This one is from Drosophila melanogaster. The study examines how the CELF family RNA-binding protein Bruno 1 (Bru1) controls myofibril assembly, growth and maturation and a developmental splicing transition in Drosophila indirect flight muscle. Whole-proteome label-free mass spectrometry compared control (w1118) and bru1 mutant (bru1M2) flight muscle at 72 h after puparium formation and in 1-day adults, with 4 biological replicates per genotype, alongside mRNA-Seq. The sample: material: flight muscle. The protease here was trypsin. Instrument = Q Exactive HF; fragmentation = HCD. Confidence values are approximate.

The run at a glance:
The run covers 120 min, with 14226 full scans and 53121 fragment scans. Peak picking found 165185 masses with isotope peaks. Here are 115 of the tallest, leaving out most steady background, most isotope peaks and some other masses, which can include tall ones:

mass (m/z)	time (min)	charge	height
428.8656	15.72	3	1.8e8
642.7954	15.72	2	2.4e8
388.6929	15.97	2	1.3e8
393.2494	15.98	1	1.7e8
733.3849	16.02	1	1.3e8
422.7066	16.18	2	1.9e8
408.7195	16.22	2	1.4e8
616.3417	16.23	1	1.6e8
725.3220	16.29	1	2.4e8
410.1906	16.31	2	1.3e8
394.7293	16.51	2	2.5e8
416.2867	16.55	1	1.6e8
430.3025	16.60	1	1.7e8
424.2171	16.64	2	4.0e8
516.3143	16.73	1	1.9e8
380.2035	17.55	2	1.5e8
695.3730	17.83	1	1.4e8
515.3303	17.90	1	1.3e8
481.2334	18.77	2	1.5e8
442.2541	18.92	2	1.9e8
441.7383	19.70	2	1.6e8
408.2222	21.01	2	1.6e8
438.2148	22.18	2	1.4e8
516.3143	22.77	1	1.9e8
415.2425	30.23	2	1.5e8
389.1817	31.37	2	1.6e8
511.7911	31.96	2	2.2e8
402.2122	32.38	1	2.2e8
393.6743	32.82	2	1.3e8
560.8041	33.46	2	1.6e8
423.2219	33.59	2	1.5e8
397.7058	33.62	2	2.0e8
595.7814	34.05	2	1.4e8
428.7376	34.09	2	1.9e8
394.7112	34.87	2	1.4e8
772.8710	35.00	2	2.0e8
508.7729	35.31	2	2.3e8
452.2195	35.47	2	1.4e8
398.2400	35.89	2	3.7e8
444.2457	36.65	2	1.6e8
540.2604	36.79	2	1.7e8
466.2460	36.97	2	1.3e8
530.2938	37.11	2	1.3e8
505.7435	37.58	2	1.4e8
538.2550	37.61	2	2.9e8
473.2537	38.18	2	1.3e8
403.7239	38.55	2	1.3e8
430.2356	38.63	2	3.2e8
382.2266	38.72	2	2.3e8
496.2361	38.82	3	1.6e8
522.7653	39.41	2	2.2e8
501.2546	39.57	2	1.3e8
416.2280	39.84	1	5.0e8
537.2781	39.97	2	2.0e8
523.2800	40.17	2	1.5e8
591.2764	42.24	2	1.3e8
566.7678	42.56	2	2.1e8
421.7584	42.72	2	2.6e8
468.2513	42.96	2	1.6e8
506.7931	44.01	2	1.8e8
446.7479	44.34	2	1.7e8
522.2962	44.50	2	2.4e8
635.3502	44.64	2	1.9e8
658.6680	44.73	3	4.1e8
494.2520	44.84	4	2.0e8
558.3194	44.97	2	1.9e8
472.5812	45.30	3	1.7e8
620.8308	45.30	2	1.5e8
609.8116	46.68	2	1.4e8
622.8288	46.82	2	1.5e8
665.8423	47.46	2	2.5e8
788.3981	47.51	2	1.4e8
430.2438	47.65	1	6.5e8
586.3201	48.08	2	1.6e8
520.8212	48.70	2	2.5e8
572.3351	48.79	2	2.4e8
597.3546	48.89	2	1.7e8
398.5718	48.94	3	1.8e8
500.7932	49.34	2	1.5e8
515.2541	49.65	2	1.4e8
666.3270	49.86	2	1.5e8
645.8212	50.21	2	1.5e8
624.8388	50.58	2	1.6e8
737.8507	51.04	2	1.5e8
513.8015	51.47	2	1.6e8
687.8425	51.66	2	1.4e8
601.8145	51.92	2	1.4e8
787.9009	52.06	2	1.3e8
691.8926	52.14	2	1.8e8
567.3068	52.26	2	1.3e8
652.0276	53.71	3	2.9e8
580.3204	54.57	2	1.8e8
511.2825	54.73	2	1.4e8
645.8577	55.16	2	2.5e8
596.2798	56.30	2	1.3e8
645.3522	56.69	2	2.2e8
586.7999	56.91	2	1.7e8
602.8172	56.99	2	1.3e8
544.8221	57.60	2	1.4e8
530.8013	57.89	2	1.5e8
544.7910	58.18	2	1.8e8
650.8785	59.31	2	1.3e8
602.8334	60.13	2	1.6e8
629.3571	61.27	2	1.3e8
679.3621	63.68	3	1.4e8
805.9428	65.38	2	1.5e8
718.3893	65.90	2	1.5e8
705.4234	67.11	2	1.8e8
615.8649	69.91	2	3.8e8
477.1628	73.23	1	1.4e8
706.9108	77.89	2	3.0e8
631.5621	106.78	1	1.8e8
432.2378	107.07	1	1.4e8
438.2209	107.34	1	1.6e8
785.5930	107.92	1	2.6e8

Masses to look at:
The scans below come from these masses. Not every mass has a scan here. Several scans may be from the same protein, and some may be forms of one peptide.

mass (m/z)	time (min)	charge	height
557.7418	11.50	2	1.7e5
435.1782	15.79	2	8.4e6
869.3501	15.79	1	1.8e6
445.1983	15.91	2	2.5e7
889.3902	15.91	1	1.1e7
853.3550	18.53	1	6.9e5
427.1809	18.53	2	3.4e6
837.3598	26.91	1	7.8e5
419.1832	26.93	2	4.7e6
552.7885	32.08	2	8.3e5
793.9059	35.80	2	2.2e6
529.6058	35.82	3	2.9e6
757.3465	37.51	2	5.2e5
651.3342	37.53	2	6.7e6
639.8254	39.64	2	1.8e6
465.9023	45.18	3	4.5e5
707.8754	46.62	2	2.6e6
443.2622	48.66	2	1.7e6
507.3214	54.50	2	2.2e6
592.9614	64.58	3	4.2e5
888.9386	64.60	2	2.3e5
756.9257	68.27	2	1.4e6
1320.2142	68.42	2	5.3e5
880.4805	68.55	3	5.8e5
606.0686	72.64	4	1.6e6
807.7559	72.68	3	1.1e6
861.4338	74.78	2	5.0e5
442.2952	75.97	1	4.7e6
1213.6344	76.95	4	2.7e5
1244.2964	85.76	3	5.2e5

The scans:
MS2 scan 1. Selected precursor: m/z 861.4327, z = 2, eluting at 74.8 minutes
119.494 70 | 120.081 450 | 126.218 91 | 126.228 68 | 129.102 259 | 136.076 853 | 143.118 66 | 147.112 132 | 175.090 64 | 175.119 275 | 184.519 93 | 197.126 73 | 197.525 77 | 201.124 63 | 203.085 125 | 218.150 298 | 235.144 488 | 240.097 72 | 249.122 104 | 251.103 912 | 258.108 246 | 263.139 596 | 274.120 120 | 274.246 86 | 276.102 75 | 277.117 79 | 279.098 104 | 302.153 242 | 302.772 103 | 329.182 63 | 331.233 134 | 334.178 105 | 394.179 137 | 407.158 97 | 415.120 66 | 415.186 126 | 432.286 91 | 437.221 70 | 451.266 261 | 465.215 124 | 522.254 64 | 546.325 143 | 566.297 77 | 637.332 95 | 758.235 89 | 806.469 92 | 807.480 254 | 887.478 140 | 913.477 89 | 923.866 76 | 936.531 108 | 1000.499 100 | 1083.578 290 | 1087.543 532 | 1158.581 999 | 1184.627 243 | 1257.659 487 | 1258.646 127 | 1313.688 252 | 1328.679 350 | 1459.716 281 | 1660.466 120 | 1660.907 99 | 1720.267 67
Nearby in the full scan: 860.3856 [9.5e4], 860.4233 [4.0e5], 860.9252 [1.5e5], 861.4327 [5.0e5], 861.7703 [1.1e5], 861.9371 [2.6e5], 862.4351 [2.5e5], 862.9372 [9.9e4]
Peak identities: 136.076 immonium Y, 175.090 MA-CO internal, 175.119 y1, 203.085 MA internal, 235.144 a2, 251.103 SY internal, 263.139 b2, 279.098 DY internal, 302.153 VMA internal, 329.182 AVAS internal, 394.179 b3, 437.221 a4, 451.266 y3, 465.215 b4, 566.297 y4, 637.332 y5, 913.477 y7, 1000.499 y8, 1087.543 y9, 1158.581 y10, 1257.659 y11, 1328.679 y12, 1459.716 y13
Candidate sequences: {"YVMAVASSYLADYLR": "99%"}
Source protein: GH05102p (CT10168, Q9VR44)

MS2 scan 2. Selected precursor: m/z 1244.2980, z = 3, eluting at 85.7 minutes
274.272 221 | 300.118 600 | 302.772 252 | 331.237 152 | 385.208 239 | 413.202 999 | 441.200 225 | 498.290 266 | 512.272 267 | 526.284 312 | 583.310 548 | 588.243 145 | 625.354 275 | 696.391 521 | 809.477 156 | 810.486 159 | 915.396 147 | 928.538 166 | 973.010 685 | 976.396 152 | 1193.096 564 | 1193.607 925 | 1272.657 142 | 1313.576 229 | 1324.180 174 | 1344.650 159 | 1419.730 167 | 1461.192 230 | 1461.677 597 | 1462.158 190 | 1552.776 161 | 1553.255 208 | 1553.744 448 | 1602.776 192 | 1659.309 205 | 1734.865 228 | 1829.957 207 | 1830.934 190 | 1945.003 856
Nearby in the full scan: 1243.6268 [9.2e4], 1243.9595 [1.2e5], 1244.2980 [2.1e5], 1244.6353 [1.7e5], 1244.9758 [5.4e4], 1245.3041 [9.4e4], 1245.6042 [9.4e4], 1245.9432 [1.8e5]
Peak identities: 300.118 PSD internal, 331.237 y3, 385.208 a4, 413.202 b4, 441.200 N[Deamidated]PDL internal, 498.290 a5, 512.272 PSDIV internal, 526.284 b5, 583.310 PSDIVA internal, 625.354 b6, 696.391 b7, 809.477 b8, 810.486 b8+i, 973.010 y17²⁺, 1193.096 y21²⁺, 1193.607 y21²⁺+i, 1324.180 y23²⁺, 1461.192 y25²⁺, 1553.255 y27²⁺, 1553.744 y27²⁺+i, 1602.776 y28²⁺, 1659.309 y29²⁺, 1734.865 y15, 1829.957 y16-H2O, 1830.934 y16-NH3, 1945.003 y17
Candidate sequences: {"LPSDIVAINC[Carbamidomethyl]FN[Deamidated]PDLDPIWESFAADRNDVLLAK picked at isotope +1": "40%", "LPSDIVAIN[Deamidated]C[Carbamidomethyl]FNPDLDPIWESFAADRNDVLLAK picked at isotope +1": "30%", "LPSDIVAINC[Carbamidomethyl]FNPDLDPIWESFAADRNDVLLAK picked at isotope +2": "20%"}
Source protein: CG15717-PA (Dmel\CG15717, Q9VYG8)

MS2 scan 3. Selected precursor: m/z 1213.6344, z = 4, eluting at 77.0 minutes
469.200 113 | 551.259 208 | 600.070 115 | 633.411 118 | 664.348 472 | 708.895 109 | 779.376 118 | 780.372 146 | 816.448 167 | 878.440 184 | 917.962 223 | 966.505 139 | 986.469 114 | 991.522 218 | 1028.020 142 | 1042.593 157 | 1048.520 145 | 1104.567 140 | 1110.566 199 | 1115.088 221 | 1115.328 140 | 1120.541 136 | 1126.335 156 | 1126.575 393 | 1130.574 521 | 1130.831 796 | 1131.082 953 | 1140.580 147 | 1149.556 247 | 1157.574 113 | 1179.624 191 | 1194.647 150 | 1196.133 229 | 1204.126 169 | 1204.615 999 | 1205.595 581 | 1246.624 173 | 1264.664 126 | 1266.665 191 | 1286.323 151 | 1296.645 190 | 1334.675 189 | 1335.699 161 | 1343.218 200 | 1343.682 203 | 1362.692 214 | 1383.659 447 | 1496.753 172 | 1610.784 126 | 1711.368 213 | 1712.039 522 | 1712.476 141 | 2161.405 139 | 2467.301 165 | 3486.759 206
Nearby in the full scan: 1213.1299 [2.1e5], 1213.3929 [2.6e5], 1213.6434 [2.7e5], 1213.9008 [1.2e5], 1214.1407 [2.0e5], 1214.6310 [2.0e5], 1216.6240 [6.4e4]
Peak identities: -
Candidate sequences: unidentified

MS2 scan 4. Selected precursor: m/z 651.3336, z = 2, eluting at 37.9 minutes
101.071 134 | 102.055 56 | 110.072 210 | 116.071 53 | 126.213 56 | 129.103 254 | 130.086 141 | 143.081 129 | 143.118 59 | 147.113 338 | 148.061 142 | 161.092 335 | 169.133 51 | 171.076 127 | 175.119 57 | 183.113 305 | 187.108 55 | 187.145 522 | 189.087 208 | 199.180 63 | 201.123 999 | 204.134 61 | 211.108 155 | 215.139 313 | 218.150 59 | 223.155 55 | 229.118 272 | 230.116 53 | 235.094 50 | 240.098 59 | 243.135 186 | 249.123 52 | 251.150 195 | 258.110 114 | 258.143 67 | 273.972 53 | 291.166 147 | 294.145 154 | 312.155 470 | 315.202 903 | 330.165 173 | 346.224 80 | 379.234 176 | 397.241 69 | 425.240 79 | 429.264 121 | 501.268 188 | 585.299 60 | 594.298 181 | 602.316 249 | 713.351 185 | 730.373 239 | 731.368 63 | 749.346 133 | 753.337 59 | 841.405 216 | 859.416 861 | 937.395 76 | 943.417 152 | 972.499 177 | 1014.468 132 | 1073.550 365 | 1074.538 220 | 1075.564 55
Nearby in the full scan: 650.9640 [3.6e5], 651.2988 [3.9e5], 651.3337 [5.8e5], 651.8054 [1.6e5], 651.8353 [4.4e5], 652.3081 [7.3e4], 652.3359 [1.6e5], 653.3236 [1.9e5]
Peak identities: 101.071 immonium Q, 102.055 a1, 129.103 y1-H2O, 130.086 y1-NH3, 147.113 y1, 187.145 TI-CO internal, 201.123 a2, 211.108 b2-H2O, 215.139 TI internal, 218.150 y2, 229.118 b2, 240.098 EQ-H2O internal, 243.135 IE internal, 258.110 EQ internal, 312.155 b3-H2O, 315.202 y3, 330.165 b3, 425.240 b4-H2O, 501.268 y5, 602.316 y6, 713.351 y7-NH3, 730.373 y7, 859.416 y8, 972.499 y9, 1073.550 y10
Candidate sequences: {"EVTIEQTGEPAK": "99%"}
Source protein: Heat shock protein 22 (Hsp22, P02515)

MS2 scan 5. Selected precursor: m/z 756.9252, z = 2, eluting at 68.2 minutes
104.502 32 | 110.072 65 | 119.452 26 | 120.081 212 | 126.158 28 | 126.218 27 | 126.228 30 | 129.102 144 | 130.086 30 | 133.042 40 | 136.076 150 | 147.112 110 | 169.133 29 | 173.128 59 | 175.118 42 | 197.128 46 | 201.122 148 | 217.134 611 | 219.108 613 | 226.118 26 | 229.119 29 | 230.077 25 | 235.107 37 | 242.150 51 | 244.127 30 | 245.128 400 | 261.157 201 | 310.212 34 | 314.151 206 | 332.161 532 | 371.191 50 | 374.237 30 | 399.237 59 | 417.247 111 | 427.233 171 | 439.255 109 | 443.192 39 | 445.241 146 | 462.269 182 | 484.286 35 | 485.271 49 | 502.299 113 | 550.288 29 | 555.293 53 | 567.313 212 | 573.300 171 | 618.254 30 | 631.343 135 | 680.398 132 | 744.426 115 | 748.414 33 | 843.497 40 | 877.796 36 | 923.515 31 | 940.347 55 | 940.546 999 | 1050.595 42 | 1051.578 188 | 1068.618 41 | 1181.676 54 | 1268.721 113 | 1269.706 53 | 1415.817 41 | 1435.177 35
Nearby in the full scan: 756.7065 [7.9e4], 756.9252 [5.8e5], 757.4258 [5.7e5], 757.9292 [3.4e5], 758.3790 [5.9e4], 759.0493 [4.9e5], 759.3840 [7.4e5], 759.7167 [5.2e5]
Peak identities: 120.081 immonium F, 129.102 y1-H2O, 130.086 y1-NH3, 147.112 y1, 169.133 PV-CO internal, 173.128 SL-CO internal, 197.128 PV internal, 201.122 SL internal, 217.134 a2, 226.118 QP internal, 235.107 FS internal, 242.150 LQ internal, 244.127 y2-NH3, 245.128 b2, 261.157 y2, 310.212 PVL internal, 314.151 b3-H2O, 332.161 b3, 371.191 LEQ internal, 374.237 y3, 417.247 a4, 427.233 b4-H2O, 439.255 PVLE internal, 445.241 b4, 462.269 y8-NH3²⁺, 484.286 y4-H2O, 485.271 y4-NH3, 502.299 y4, 555.293 b5-H2O, 567.313 PVLEQ internal, 573.300 b5, 631.343 y5, 680.398 PVLEQI internal, 744.426 y6, 748.414 precursor-NH3²⁺, 843.497 y7, 923.515 y8-NH3, 940.546 y8, 1050.595 y9-H2O, 1051.578 y9-NH3, 1068.618 y9, 1181.676 y10, 1268.721 y11, 1415.817 y12
Candidate sequences: {"PFSLQPVLEQINK": "99%"}
Source protein: 3-hydroxyisobutyryl-CoA hydrolase, mitochondrial (Hibch, Q86BP1)

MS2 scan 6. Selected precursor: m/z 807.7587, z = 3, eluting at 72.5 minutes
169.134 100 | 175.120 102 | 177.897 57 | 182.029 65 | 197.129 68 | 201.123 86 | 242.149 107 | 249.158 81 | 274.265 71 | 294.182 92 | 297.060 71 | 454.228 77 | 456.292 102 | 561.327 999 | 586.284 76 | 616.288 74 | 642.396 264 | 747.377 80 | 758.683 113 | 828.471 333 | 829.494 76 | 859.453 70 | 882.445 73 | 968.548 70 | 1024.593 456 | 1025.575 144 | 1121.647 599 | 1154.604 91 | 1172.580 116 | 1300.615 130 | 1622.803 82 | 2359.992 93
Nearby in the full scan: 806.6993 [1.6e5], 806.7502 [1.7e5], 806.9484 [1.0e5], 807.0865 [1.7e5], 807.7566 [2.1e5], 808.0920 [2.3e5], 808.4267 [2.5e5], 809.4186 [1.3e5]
Peak identities: 169.134 PV-CO internal, 175.120 y1, 197.129 PV internal, 201.123 b2, 294.182 PPV internal, 456.292 y4, 561.327 y10²⁺, 586.284 b10²⁺, 642.396 y6, 828.471 y7, 1024.593 y9, 1121.647 y10, 1300.615 b11
Candidate sequences: {"LSSPFHAFFHEPPVWSVALPR": "90%"}
Source protein: Heat shock protein 22 (Hsp22, P02515)

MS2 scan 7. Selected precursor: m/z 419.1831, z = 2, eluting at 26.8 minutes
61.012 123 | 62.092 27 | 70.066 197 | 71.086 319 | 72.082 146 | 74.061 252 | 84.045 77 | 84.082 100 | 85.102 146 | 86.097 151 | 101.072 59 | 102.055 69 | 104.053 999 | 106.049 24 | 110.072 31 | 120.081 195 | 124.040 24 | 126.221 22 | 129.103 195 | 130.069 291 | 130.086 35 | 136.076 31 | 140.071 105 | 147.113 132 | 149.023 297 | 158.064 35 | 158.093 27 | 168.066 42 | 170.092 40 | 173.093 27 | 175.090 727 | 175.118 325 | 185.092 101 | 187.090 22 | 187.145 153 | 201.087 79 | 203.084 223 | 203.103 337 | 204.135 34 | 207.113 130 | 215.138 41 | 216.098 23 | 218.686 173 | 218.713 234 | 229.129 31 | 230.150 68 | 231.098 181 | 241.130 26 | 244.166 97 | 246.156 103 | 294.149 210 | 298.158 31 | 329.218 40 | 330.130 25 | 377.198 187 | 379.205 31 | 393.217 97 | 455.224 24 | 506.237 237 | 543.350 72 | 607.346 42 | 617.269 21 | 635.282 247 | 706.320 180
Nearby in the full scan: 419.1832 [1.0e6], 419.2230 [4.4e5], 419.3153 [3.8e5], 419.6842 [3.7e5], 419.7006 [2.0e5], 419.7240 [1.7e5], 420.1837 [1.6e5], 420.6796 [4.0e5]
Peak identities: 84.045 immonium E-H2O, 102.055 immonium E, 104.053 immonium M, 158.093 y1-NH3, 175.090 a2, 175.118 y1, 203.084 b2, 229.129 y2-NH3, 246.156 y2, 330.130 AEE internal, 377.198 y3, 506.237 y4, 617.269 y5-H2O, 635.282 y5, 706.320 y6
Candidate sequences: {"MAEEMAR": "99%"}
Source protein: Heat shock protein 22 (Hsp22, P02515)

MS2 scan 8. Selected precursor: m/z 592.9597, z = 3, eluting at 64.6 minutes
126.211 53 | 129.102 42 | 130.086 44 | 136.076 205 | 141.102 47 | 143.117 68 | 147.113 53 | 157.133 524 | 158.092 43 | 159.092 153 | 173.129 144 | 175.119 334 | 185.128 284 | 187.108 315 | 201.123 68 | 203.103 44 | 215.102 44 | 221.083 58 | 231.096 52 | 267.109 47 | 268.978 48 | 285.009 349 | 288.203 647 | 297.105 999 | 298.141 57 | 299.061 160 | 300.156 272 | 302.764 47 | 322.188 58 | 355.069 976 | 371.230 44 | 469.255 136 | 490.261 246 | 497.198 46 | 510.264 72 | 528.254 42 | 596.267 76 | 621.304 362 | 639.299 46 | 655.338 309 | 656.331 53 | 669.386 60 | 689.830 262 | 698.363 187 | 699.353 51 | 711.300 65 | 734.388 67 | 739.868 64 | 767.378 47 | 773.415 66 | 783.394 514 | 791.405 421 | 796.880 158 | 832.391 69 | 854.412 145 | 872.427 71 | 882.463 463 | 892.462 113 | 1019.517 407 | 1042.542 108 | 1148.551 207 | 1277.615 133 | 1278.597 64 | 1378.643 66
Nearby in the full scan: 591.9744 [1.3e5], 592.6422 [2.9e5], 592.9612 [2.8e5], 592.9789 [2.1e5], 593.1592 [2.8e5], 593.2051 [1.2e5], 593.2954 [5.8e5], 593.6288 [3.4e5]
Peak identities: 157.133 a2, 158.092 y1-NH3, 159.092 immonium W, 175.119 y1, 185.128 b2, 300.156 b3, 322.188 y2, 469.255 y3, 497.198 TEEH internal, 510.264 y7²⁺, 639.299 y9²⁺, 655.338 y4, 689.830 y10²⁺, 783.394 y5, 796.880 y12²⁺, 832.391 y13²⁺, 882.463 y6, 1019.517 y7, 1148.551 y8, 1277.615 y9, 1378.643 y10
Candidate sequences: {"LADVTEEHVQWFFR": "99%"}
Source protein: 3-hydroxyisobutyryl-CoA hydrolase, mitochondrial (Hibch, Q86BP1)
Probable second peptide in the scan: GYGHIGISSLGLMSDIR (3+), giving 288.203 y2, 490.261 y4, 528.254 b5, 621.304 y5, 698.363 b7, 734.388 y6, 791.405 y7, 872.427 b9

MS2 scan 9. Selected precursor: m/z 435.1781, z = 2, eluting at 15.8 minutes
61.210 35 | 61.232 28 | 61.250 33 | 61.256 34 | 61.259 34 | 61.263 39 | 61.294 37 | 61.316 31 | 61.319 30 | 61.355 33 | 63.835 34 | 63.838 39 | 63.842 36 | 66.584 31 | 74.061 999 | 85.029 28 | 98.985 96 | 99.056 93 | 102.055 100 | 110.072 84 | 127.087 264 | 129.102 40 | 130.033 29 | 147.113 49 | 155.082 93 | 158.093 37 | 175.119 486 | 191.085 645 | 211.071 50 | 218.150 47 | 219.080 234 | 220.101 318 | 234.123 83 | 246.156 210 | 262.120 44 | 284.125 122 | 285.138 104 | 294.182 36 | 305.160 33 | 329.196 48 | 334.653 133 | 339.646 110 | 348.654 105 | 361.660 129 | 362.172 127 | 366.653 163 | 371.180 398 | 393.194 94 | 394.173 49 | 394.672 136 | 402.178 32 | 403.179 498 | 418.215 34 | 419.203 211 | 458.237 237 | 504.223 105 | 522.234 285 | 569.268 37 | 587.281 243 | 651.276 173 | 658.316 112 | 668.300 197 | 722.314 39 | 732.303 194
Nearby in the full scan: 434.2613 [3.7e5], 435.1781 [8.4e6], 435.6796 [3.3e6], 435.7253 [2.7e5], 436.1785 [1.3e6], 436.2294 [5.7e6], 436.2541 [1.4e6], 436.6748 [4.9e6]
Peak identities: 102.055 immonium E, 155.082 b2-CH4SO, 158.093 y1-NH3, 175.119 y1, 191.085 a2, 219.080 b2, 246.156 y2, 284.125 b3-CH4SO, 361.660 y6²⁺, 393.194 y3, 403.179 precursor-CH4SO²⁺, 458.237 y4-CH4SO, 504.223 y4-H2O, 522.234 y4, 587.281 y5-CH4SO, 651.276 y5, 658.316 y6-CH4SO, 722.314 y6
Candidate sequences: {"M[Oxidation]AEEM[Oxidation]AR": "99%"}
Source protein: Heat shock protein 22 (Hsp22, P02515)

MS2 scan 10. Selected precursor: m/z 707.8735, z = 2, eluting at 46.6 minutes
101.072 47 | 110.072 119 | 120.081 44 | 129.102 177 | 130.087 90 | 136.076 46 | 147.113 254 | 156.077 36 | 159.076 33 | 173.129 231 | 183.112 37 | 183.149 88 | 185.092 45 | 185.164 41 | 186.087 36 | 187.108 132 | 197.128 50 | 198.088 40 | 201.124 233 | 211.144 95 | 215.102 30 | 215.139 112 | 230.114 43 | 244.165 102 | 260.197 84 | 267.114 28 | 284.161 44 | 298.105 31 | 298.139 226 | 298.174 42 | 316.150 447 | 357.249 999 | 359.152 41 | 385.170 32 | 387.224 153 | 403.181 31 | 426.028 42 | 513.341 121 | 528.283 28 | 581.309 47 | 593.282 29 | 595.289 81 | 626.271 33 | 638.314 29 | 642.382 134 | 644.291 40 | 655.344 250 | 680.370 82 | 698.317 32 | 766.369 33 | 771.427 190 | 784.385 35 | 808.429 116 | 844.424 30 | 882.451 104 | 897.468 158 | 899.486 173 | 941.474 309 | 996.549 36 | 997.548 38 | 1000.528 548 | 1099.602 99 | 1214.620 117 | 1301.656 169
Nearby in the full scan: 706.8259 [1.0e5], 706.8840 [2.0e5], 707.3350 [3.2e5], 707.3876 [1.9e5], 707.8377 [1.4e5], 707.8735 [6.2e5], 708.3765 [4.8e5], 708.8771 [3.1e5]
Peak identities: 101.072 immonium Q, 129.102 y1-H2O, 130.087 y1-NH3, 147.113 y1, 173.129 a2, 183.112 b2-H2O, 183.149 PL-CO internal, 187.108 DV-CO internal, 197.128 VP internal, 201.124 b2, 211.144 PL internal, 215.102 DV internal, 230.114 TQ internal, 260.197 y2, 298.139 b3-H2O, 316.150 b3, 357.249 y3, 403.181 SDVT internal, 513.341 y5, 642.382 y6, 771.427 y7, 882.451 y8-NH3, 899.486 y8, 1000.528 y9, 1099.602 y10, 1214.620 y11, 1301.656 y12
Candidate sequences: {"ISDVTQEEGVPLK": "99%"}
Source protein: GH05102p (CT10168, Q9VR44)

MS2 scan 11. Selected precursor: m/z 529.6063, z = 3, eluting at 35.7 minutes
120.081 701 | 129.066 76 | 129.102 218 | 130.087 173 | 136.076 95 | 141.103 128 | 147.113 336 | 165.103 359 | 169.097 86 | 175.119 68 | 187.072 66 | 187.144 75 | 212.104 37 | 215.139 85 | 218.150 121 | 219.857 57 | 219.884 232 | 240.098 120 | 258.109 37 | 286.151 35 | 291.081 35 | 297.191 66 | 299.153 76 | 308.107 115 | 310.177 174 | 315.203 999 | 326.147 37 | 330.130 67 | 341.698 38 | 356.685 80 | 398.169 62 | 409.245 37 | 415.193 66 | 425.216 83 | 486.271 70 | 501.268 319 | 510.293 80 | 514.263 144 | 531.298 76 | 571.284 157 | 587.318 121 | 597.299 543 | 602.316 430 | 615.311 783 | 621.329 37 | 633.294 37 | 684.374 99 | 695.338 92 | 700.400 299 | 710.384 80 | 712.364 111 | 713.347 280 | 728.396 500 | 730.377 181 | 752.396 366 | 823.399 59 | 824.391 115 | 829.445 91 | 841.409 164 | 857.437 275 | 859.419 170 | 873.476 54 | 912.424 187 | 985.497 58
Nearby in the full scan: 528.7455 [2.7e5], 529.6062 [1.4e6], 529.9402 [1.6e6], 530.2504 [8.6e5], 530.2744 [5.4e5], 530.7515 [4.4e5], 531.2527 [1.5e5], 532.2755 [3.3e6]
Compared with scan 4, this peptide measures about 285.14 Da heavier. Shared peaks include that scan's y1, y2, y3, y5, y6, y7 and y8. Shifted by that mass: that scan's b2 to 514.263 (b4 here), b3 to 615.311 (b5 here).
Peak identities: 129.102 y1-H2O, 130.087 y1-NH3, 141.103 PA-CO internal, 147.113 y1, 169.097 PA internal, 187.072 GE internal, 187.144 TI-CO internal, 215.139 TI internal, 218.150 y2, 240.098 EQ-H2O internal, 258.109 EQ internal, 286.151 b2, 297.191 y3-H2O, 299.153 b5-H2O²⁺, 315.203 y3, 356.685 y7-H2O²⁺, 398.169 b3-NH3, 415.193 b3, 486.271 a4, 501.268 y5, 514.263 b4, 587.318 a5, 597.299 b5-H2O, 602.316 y6, 615.311 b5, 700.400 a6, 710.384 b6-H2O, 712.364 y7-H2O, 713.347 y7-NH3, 728.396 b6, 730.377 y7, 829.445 a7, 841.409 y8-H2O, 857.437 b7, 859.419 y8, 985.497 b8
Candidate sequences: {"EREVTIEQTGEPAK": "99%"}
Source protein: Heat shock protein 22 (Hsp22, P02515)
Probable second peptide in the scan: FC[Carbamidomethyl]NQTVYK (2+), giving 308.107 b2, 310.177 y2, 409.245 y3, 510.293 y4, 752.396 y6, 912.424 y7

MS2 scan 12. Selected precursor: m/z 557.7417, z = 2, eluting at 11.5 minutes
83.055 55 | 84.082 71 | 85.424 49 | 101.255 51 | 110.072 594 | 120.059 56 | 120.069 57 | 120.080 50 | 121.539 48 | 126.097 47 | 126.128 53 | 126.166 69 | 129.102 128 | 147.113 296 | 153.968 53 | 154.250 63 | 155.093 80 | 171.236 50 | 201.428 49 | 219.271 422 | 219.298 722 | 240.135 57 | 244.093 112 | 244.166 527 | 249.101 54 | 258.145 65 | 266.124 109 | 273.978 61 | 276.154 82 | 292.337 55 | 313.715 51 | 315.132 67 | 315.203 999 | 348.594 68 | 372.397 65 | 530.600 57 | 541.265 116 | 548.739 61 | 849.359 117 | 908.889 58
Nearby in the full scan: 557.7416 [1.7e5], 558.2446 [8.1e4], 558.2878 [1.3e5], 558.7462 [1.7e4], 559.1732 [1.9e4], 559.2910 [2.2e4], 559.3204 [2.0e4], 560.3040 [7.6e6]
Peak identities: 84.082 immonium K-NH3, 110.072 immonium H, 129.102 y1-H2O, 147.113 y1, 249.101 b2-NH3, 258.145 y2-H2O, 266.124 b2, 276.154 y2, 548.739 precursor-H2O²⁺, 849.359 y7
Candidate sequences: {"HQNEDSQEK": "55%"}
Source protein: DNA-directed RNA polymerase II subunit RPB1 (Polr2A, P04052), if the peptide is right

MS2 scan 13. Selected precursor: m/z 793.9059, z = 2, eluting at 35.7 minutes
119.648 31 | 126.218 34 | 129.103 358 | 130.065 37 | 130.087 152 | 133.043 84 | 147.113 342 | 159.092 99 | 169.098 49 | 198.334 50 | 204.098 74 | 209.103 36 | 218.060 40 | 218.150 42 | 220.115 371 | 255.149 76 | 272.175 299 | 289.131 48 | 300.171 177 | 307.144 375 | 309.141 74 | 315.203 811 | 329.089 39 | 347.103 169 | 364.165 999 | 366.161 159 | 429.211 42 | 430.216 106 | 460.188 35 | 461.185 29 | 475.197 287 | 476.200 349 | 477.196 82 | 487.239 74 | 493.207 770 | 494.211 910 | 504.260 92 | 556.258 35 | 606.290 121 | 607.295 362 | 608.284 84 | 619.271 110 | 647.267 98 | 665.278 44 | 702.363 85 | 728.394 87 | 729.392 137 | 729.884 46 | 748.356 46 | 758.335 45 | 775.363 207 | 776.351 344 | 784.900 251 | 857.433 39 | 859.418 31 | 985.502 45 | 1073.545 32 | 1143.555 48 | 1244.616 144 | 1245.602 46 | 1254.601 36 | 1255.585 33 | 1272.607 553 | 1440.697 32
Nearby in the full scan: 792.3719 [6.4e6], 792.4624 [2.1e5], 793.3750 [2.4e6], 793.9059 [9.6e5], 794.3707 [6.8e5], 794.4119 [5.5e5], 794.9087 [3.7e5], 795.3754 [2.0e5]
The same neutral mass as scan 11, at another charge and at about the same time. The peaks in common include that scan's b6, b7, b8, y1, y2, y3 and y8.
Peak identities: 129.103 y1-H2O, 130.087 y1-NH3, 147.113 y1, 218.150 y2, 315.203 y3, 430.216 y8²⁺, 728.394 b6, 729.392 y13²⁺, 784.900 precursor-H2O²⁺, 857.433 b7, 859.418 y8, 985.502 b8, 1073.545 y10, 1143.555 b10, 1244.616 a11, 1254.601 b11-H2O, 1255.585 b11-NH3, 1272.607 b11, 1440.697 b13
Candidate sequences: {"EREVTIEQTGEPAK": "99%"}
Source protein: Heat shock protein 22 (Hsp22, P02515)

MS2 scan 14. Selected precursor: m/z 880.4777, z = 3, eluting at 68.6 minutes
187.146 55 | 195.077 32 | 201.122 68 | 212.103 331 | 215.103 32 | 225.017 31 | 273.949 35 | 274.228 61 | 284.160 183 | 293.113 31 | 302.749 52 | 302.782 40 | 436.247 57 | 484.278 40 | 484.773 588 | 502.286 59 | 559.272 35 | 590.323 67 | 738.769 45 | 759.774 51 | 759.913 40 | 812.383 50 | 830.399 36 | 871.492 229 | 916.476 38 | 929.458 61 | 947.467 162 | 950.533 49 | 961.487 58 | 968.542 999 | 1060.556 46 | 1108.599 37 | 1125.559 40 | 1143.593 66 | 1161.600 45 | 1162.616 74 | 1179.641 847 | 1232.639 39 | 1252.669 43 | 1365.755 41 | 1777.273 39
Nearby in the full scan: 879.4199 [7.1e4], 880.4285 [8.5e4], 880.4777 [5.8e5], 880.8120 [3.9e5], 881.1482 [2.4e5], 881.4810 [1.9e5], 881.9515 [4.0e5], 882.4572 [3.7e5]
Peak identities: 201.122 b2, 212.103 PN internal, 284.160 SVP internal, 436.247 y8²⁺, 484.278 b5-H2O, 484.773 y9²⁺, 502.286 b5, 590.323 y11²⁺, 830.399 b9-H2O, 871.492 y8, 929.458 b10-H2O, 947.467 b10, 950.533 y9-H2O, 968.542 y9, 1060.556 b11, 1143.593 b12-H2O, 1161.600 b12, 1162.616 y11-NH3, 1179.641 y11, 1365.755 y13
Candidate sequences: {"VTSTLSSDGVLTISVPNPPGVQETLK": "90%"}
Source protein: Heat shock protein 22 (Hsp22, P02515)

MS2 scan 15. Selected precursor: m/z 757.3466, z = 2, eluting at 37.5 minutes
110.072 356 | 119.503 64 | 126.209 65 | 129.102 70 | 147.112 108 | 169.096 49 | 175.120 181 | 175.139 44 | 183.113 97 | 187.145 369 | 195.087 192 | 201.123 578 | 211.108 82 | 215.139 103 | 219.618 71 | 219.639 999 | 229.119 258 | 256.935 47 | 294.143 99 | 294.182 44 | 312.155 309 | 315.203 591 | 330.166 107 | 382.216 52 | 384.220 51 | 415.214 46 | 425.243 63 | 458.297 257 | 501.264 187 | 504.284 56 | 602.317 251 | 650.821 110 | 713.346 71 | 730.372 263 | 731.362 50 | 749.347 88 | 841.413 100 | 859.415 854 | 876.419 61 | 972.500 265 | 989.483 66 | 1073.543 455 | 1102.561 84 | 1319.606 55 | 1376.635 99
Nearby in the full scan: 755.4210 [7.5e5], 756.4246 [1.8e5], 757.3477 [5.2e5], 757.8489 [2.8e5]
Peak identities: 110.072 immonium H, 175.120 y1, 195.087 b2, 504.284 y4, 876.419 y8, 989.483 y9, 1319.606 y12, 1376.635 y13
Candidate sequences: {"HGSQDLAGEDISER": "85%"}
Source protein: Alkyl transferase (Dhdds, Q9W3M6)

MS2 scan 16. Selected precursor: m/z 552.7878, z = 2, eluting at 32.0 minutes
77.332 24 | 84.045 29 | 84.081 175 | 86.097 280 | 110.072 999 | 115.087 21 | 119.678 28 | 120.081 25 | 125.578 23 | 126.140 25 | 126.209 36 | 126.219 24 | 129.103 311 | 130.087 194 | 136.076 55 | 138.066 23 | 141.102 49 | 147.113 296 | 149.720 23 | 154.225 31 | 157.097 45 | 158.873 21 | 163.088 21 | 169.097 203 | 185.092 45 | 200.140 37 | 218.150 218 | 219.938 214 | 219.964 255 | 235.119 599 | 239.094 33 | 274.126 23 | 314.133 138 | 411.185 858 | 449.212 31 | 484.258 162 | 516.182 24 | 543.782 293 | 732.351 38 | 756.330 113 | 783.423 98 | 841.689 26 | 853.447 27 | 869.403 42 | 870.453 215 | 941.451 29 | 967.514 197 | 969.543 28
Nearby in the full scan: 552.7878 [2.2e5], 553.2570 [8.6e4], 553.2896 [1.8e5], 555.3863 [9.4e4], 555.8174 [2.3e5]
Peak identities: 84.081 immonium K-NH3, 86.097 immonium L/I, 110.072 immonium H, 129.103 y1-H2O, 130.087 y1-NH3, 136.076 immonium Y, 147.113 y1, 157.097 PS-CO internal, 185.092 PS internal, 200.140 y2-H2O, 218.150 y2, 235.119 b2, 484.258 y9²⁺, 543.782 precursor-H2O²⁺, 756.330 b7-H2O, 783.423 y7, 870.453 y8, 967.514 y9
Candidate sequences: {"HPSYTSTLAK": "99%"}
Source protein: CG15717-PA (Dmel\CG15717, Q9VYG8)

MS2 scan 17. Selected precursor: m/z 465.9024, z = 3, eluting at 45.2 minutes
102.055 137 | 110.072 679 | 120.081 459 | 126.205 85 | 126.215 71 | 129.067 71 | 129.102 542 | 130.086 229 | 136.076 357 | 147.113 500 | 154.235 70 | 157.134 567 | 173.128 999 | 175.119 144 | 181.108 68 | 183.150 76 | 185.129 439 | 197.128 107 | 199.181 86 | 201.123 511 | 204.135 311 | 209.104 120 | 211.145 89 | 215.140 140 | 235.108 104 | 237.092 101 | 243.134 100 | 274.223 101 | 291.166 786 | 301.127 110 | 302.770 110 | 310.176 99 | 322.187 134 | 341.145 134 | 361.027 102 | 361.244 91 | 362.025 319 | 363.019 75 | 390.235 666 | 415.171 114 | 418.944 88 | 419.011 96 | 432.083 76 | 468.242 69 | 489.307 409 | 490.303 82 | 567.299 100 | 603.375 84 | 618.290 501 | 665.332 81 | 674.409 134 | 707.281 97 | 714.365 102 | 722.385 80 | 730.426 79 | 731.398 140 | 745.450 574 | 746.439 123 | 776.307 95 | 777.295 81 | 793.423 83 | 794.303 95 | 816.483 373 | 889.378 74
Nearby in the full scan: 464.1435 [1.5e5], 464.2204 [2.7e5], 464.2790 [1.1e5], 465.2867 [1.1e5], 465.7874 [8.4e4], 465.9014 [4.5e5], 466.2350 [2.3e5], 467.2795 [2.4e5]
Peak identities: 102.055 immonium E, 110.072 immonium H, 129.102 y1-H2O, 130.086 y1-NH3, 136.076 immonium Y, 147.113 y1, 204.135 y2, 291.166 y3, 390.235 y4, 415.171 b3, 489.307 y5, 707.281 b5, 776.307 b6-H2O, 777.295 b6-NH3, 794.303 b6, 889.378 b7-H2O
Candidate sequences: {"NYHYESLVVSGK": "99%"}
Source protein: CG15717-PA (Dmel\CG15717, Q9VYG8)
Probable second peptide in the scan: IAAAIETLK (2+), giving 185.129 b2, 361.244 y3, 603.375 y5, 674.409 y6, 745.450 y7, 816.483 y8

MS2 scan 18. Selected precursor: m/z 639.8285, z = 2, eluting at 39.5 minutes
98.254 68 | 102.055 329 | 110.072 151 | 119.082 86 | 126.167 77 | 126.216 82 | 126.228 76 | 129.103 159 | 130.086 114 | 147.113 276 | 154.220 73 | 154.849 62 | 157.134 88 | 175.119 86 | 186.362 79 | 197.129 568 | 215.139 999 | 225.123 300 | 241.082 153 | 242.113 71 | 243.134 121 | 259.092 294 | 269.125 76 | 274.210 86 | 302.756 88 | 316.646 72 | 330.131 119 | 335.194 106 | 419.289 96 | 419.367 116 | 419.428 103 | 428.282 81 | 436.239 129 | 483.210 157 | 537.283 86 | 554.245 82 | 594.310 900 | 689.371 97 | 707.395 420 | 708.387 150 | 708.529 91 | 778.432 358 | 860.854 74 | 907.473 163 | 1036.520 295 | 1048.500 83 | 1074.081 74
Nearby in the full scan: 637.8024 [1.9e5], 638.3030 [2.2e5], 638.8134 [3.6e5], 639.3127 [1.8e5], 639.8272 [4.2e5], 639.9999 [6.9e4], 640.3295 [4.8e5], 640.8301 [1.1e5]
Peak identities: 102.055 a1, 129.103 y1-H2O, 130.086 y1-NH3, 147.113 y1, 215.139 a2, 225.123 b2-H2O, 241.082 EE-H2O internal, 243.134 b2, 259.092 EE internal, 330.131 EEA internal, 335.194 y3, 436.239 y4, 483.210 b4-H2O, 537.283 y5, 554.245 b5-H2O, 594.310 y6, 707.395 y7, 778.432 y8, 907.473 y9, 1036.520 y10
Candidate sequences: {"EIEEAIGTTTSK": "99%"}
Source protein: GH05102p (CT10168, Q9VR44)

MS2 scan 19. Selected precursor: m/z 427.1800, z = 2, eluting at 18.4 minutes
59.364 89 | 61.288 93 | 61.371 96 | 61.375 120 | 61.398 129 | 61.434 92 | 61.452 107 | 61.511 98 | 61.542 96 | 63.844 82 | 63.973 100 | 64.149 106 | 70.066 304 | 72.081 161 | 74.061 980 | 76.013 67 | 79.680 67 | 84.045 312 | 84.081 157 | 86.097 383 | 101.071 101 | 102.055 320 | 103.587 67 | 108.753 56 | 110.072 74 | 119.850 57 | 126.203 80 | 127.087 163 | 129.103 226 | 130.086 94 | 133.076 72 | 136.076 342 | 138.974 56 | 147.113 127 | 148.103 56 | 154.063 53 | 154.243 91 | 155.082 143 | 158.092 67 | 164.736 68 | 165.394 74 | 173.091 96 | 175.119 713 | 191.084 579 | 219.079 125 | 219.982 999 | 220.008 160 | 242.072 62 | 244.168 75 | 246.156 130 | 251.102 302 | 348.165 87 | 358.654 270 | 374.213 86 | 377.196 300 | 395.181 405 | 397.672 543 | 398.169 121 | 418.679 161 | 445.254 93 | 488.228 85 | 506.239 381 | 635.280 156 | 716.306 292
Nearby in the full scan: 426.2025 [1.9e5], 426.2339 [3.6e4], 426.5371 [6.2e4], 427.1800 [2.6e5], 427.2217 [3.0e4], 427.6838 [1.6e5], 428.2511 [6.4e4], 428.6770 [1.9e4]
Relative to scan 9, the neutral mass is about 16.00 Da lighter. Recurring here: that scan's b2, y1 and y2. Shifted by that mass: scan 9's y3 to 377.196, y4 to 506.239, y5 to 635.280.
Peak identities: 84.045 immonium E-H2O, 102.055 immonium E, 155.082 b2-CH4SO, 158.092 y1-NH3, 175.119 y1, 191.084 a2, 219.079 b2, 246.156 y2, 377.196 y3, 395.181 precursor-CH4SO²⁺, 488.228 y4-H2O, 506.239 y4, 635.280 y5
Candidate sequences: {"M[Oxidation]AEEMAR": "99%"}
Source protein: Heat shock protein 22 (Hsp22, P02515)

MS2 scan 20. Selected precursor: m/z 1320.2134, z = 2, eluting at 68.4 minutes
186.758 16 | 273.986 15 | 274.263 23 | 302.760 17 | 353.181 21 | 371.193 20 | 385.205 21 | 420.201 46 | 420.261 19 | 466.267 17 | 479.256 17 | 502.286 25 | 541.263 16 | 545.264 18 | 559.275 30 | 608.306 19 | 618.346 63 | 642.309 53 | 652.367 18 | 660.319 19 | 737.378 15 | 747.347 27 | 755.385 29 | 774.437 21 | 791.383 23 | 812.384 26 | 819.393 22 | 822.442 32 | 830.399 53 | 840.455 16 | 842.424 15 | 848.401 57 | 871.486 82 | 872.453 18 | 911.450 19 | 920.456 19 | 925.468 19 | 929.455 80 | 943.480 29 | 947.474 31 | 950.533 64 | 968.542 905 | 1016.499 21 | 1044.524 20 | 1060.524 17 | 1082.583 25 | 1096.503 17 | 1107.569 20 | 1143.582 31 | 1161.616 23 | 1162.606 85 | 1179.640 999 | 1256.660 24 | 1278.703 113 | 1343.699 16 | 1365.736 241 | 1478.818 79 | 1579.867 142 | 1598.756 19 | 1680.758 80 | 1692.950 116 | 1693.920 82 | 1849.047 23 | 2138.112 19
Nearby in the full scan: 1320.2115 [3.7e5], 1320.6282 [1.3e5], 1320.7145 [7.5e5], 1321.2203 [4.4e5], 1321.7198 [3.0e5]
The same neutral mass as scan 14, in a different charge state and at about the same time. The peaks in common include scan 14's b5, b10, y8, y9, y11 and y13.
Peak identities: 371.193 b4-H2O, 385.205 DGVL internal, 502.286 b5, 608.306 PPGVQE internal, 618.346 y5, 774.437 y7, 791.383 b8, 830.399 b9-H2O, 848.401 b9, 871.486 y8, 929.455 b10-H2O, 947.474 b10, 950.533 y9-H2O, 968.542 y9, 1082.583 y10, 1143.582 b12-H2O, 1162.606 y11-NH3, 1179.640 y11, 1256.660 b13-H2O, 1278.703 y12, 1343.699 b14-H2O, 1365.736 y13, 1478.818 y14, 1579.867 y15, 1692.950 y16, 1849.047 y18, 2138.112 y21
Candidate sequences: {"VTSTLSSDGVLTISVPNPPGVQETLK": "99%"}
Source protein: Heat shock protein 22 (Hsp22, P02515)

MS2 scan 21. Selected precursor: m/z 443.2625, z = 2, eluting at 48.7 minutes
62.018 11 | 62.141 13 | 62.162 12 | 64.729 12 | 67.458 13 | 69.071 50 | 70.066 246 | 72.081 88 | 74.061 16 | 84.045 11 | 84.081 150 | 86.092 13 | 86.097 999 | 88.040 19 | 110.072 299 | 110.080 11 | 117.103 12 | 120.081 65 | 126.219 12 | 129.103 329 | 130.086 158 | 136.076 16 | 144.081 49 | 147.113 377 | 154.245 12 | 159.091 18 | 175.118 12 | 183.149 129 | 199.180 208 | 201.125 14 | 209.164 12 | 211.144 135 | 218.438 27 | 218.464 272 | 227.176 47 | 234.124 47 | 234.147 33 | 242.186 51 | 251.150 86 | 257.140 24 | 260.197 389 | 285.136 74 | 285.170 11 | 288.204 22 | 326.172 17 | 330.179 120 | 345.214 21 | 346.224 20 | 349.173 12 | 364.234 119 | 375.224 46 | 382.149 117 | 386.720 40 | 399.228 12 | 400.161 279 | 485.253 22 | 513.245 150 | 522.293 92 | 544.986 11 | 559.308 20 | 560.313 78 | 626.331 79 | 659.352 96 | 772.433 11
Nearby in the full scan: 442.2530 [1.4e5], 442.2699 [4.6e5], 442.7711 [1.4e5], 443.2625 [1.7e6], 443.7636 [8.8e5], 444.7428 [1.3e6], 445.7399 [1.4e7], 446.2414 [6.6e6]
Peak identities: 84.081 immonium K-NH3, 86.097 immonium L/I, 88.040 immonium D, 110.072 immonium H, 120.081 immonium F, 129.103 y1-H2O, 130.086 y1-NH3, 147.113 y1, 199.180 a2, 209.164 b2-H2O, 227.176 b2, 242.186 y2-H2O, 251.150 LH internal, 257.140 HF-CO internal, 260.197 y2, 285.136 HF internal, 330.179 y5²⁺, 346.224 b3-H2O, 364.234 b3, 375.224 y3, 386.720 y6²⁺, 400.161 HFD internal, 513.245 LHFD internal, 522.293 y4, 626.331 b5, 659.352 y5, 772.433 y6
Candidate sequences: {"ILHFDIK": "99%"}
Source protein: GH05102p (CT10168, Q9VR44)

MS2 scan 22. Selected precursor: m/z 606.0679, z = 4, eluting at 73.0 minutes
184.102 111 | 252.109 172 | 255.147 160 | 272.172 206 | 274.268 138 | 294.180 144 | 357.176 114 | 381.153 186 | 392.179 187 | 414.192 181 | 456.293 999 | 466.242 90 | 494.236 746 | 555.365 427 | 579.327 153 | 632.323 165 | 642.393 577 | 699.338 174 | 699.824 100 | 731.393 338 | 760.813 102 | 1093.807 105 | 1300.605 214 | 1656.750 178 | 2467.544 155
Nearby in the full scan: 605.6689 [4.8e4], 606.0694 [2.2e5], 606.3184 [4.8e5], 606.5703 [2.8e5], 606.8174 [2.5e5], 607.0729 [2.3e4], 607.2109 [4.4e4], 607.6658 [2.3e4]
Same neutral mass as scan 6, in a different charge state and at about the same time. Recurring here: scan 6's b11, y4 and y6.
Peak identities: 255.147 y2-NH3, 272.172 y2, 294.180 PPV internal, 456.293 y4, 555.365 y5, 642.393 y6, 699.338 b12²⁺, 1300.605 b11
Candidate sequences: {"LSSPFHAFFHEPPVWSVALPR": "90%"}
Source protein: Heat shock protein 22 (Hsp22, P02515)

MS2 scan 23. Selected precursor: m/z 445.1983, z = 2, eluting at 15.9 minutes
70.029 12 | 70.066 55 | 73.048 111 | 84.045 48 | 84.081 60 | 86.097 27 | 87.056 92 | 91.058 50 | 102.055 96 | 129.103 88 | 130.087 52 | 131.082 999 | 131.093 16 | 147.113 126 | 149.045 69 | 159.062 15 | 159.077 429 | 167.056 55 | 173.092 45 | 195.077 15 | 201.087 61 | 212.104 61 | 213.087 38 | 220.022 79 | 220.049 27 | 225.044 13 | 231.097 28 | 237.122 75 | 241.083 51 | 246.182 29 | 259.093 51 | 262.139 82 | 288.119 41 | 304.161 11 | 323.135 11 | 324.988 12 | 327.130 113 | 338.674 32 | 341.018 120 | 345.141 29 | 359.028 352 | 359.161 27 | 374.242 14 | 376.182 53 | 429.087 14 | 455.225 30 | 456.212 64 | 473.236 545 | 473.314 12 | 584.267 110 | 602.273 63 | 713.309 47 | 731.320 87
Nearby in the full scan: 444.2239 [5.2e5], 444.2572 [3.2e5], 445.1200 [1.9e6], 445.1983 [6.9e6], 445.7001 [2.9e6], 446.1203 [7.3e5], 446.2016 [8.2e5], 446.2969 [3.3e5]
Peak identities: 70.066 immonium P, 84.045 immonium E-H2O, 84.081 immonium K-NH3, 87.056 immonium N, 102.055 immonium E, 129.103 y1-H2O, 130.087 y1-NH3, 131.082 a2, 147.113 y1, 159.077 b2, 173.092 AE-CO internal, 201.087 AE internal, 212.104 PN internal, 231.097 EE-CO internal, 237.122 y4²⁺, 241.083 EE-H2O internal, 259.093 EE internal, 262.139 y2, 288.119 b3, 327.130 PND internal, 376.182 y3, 455.225 y4-H2O, 456.212 y4-NH3, 473.236 y4, 584.267 y5-H2O, 602.273 y5, 713.309 y6-H2O, 731.320 y6
Candidate sequences: {"SAEEPNDK": "99%"}
Source protein: Heat shock protein 22 (Hsp22, P02515)

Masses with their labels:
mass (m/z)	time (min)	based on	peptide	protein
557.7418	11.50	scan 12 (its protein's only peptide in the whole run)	HQNEDSQEK (uncertain)	Polr2A, if the peptide is right (rests on one peptide)
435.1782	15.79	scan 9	M[Oxidation]AEEM[Oxidation]AR	Hsp22
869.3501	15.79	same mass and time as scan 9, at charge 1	M[Oxidation]AEEM[Oxidation]AR	Hsp22
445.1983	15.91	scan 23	SAEEPNDK	Hsp22
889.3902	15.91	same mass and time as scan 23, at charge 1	SAEEPNDK	Hsp22
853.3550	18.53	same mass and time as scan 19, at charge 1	M[Oxidation]AEEMAR	Hsp22
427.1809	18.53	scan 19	M[Oxidation]AEEMAR	Hsp22
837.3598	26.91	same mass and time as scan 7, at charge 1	MAEEMAR	Hsp22
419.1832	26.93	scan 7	MAEEMAR	Hsp22
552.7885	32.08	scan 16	HPSYTSTLAK	CG15717-PA (Q9VYG8)
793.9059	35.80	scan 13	EREVTIEQTGEPAK	Hsp22
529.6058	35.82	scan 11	EREVTIEQTGEPAK	Hsp22
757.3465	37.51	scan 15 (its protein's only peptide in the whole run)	HGSQDLAGEDISER	Dhdds (rests on one peptide)
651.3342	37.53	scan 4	EVTIEQTGEPAK	Hsp22
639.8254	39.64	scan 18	EIEEAIGTTTSK	GH05102p (Q9VR44)
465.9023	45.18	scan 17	NYHYESLVVSGK	CG15717-PA (Q9VYG8)
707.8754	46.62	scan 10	ISDVTQEEGVPLK	GH05102p (Q9VR44)
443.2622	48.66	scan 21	ILHFDIK	GH05102p (Q9VR44)
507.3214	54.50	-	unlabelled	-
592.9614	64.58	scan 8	LADVTEEHVQWFFR	Hibch
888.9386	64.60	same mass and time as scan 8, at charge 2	LADVTEEHVQWFFR	Hibch
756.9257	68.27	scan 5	PFSLQPVLEQINK	Hibch
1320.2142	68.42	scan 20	VTSTLSSDGVLTISVPNPPGVQETLK	Hsp22
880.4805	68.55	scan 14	VTSTLSSDGVLTISVPNPPGVQETLK	Hsp22
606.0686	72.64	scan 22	LSSPFHAFFHEPPVWSVALPR	Hsp22
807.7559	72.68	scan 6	LSSPFHAFFHEPPVWSVALPR	Hsp22
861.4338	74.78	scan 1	YVMAVASSYLADYLR	GH05102p (Q9VR44)
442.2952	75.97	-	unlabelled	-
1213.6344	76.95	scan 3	unlabelled	-
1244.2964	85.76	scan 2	LPSDIVAINC[Carbamidomethyl]FN[Deamidated]PDLDPIWESFAADRNDVLLAK picked at isotope +1 (uncertain)	CG15717-PA (Q9VYG8)

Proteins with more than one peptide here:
- Scans 1, 10, 18 and 21: 4 peptides of GH05102p (CT10168, Q9VR44). These scans cover residues 246-257, 302-308, 322-336 and 478-490 of its 493 residues.
- Scans 2, 16 and 17: 3 peptides of CG15717-PA (Dmel\CG15717, Q9VYG8). These scans cover residues 104-113 and 194-238 of its 252 residues.
- Scans 4, 6, 7, 9, 11, 13, 14, 19, 20, 22 and 23: 6 peptides of Heat shock protein 22 (Hsp22, P02515). These scans cover residues 10-16, 20-40, 122-161 and 163-170 of its 174 residues.
- Scans 5 and 8: 2 peptides of 3-hydroxyisobutyryl-CoA hydrolase, mitochondrial (Hibch, Q86BP1). These scans cover residues 257-269 and 363-376 of its 386 residues.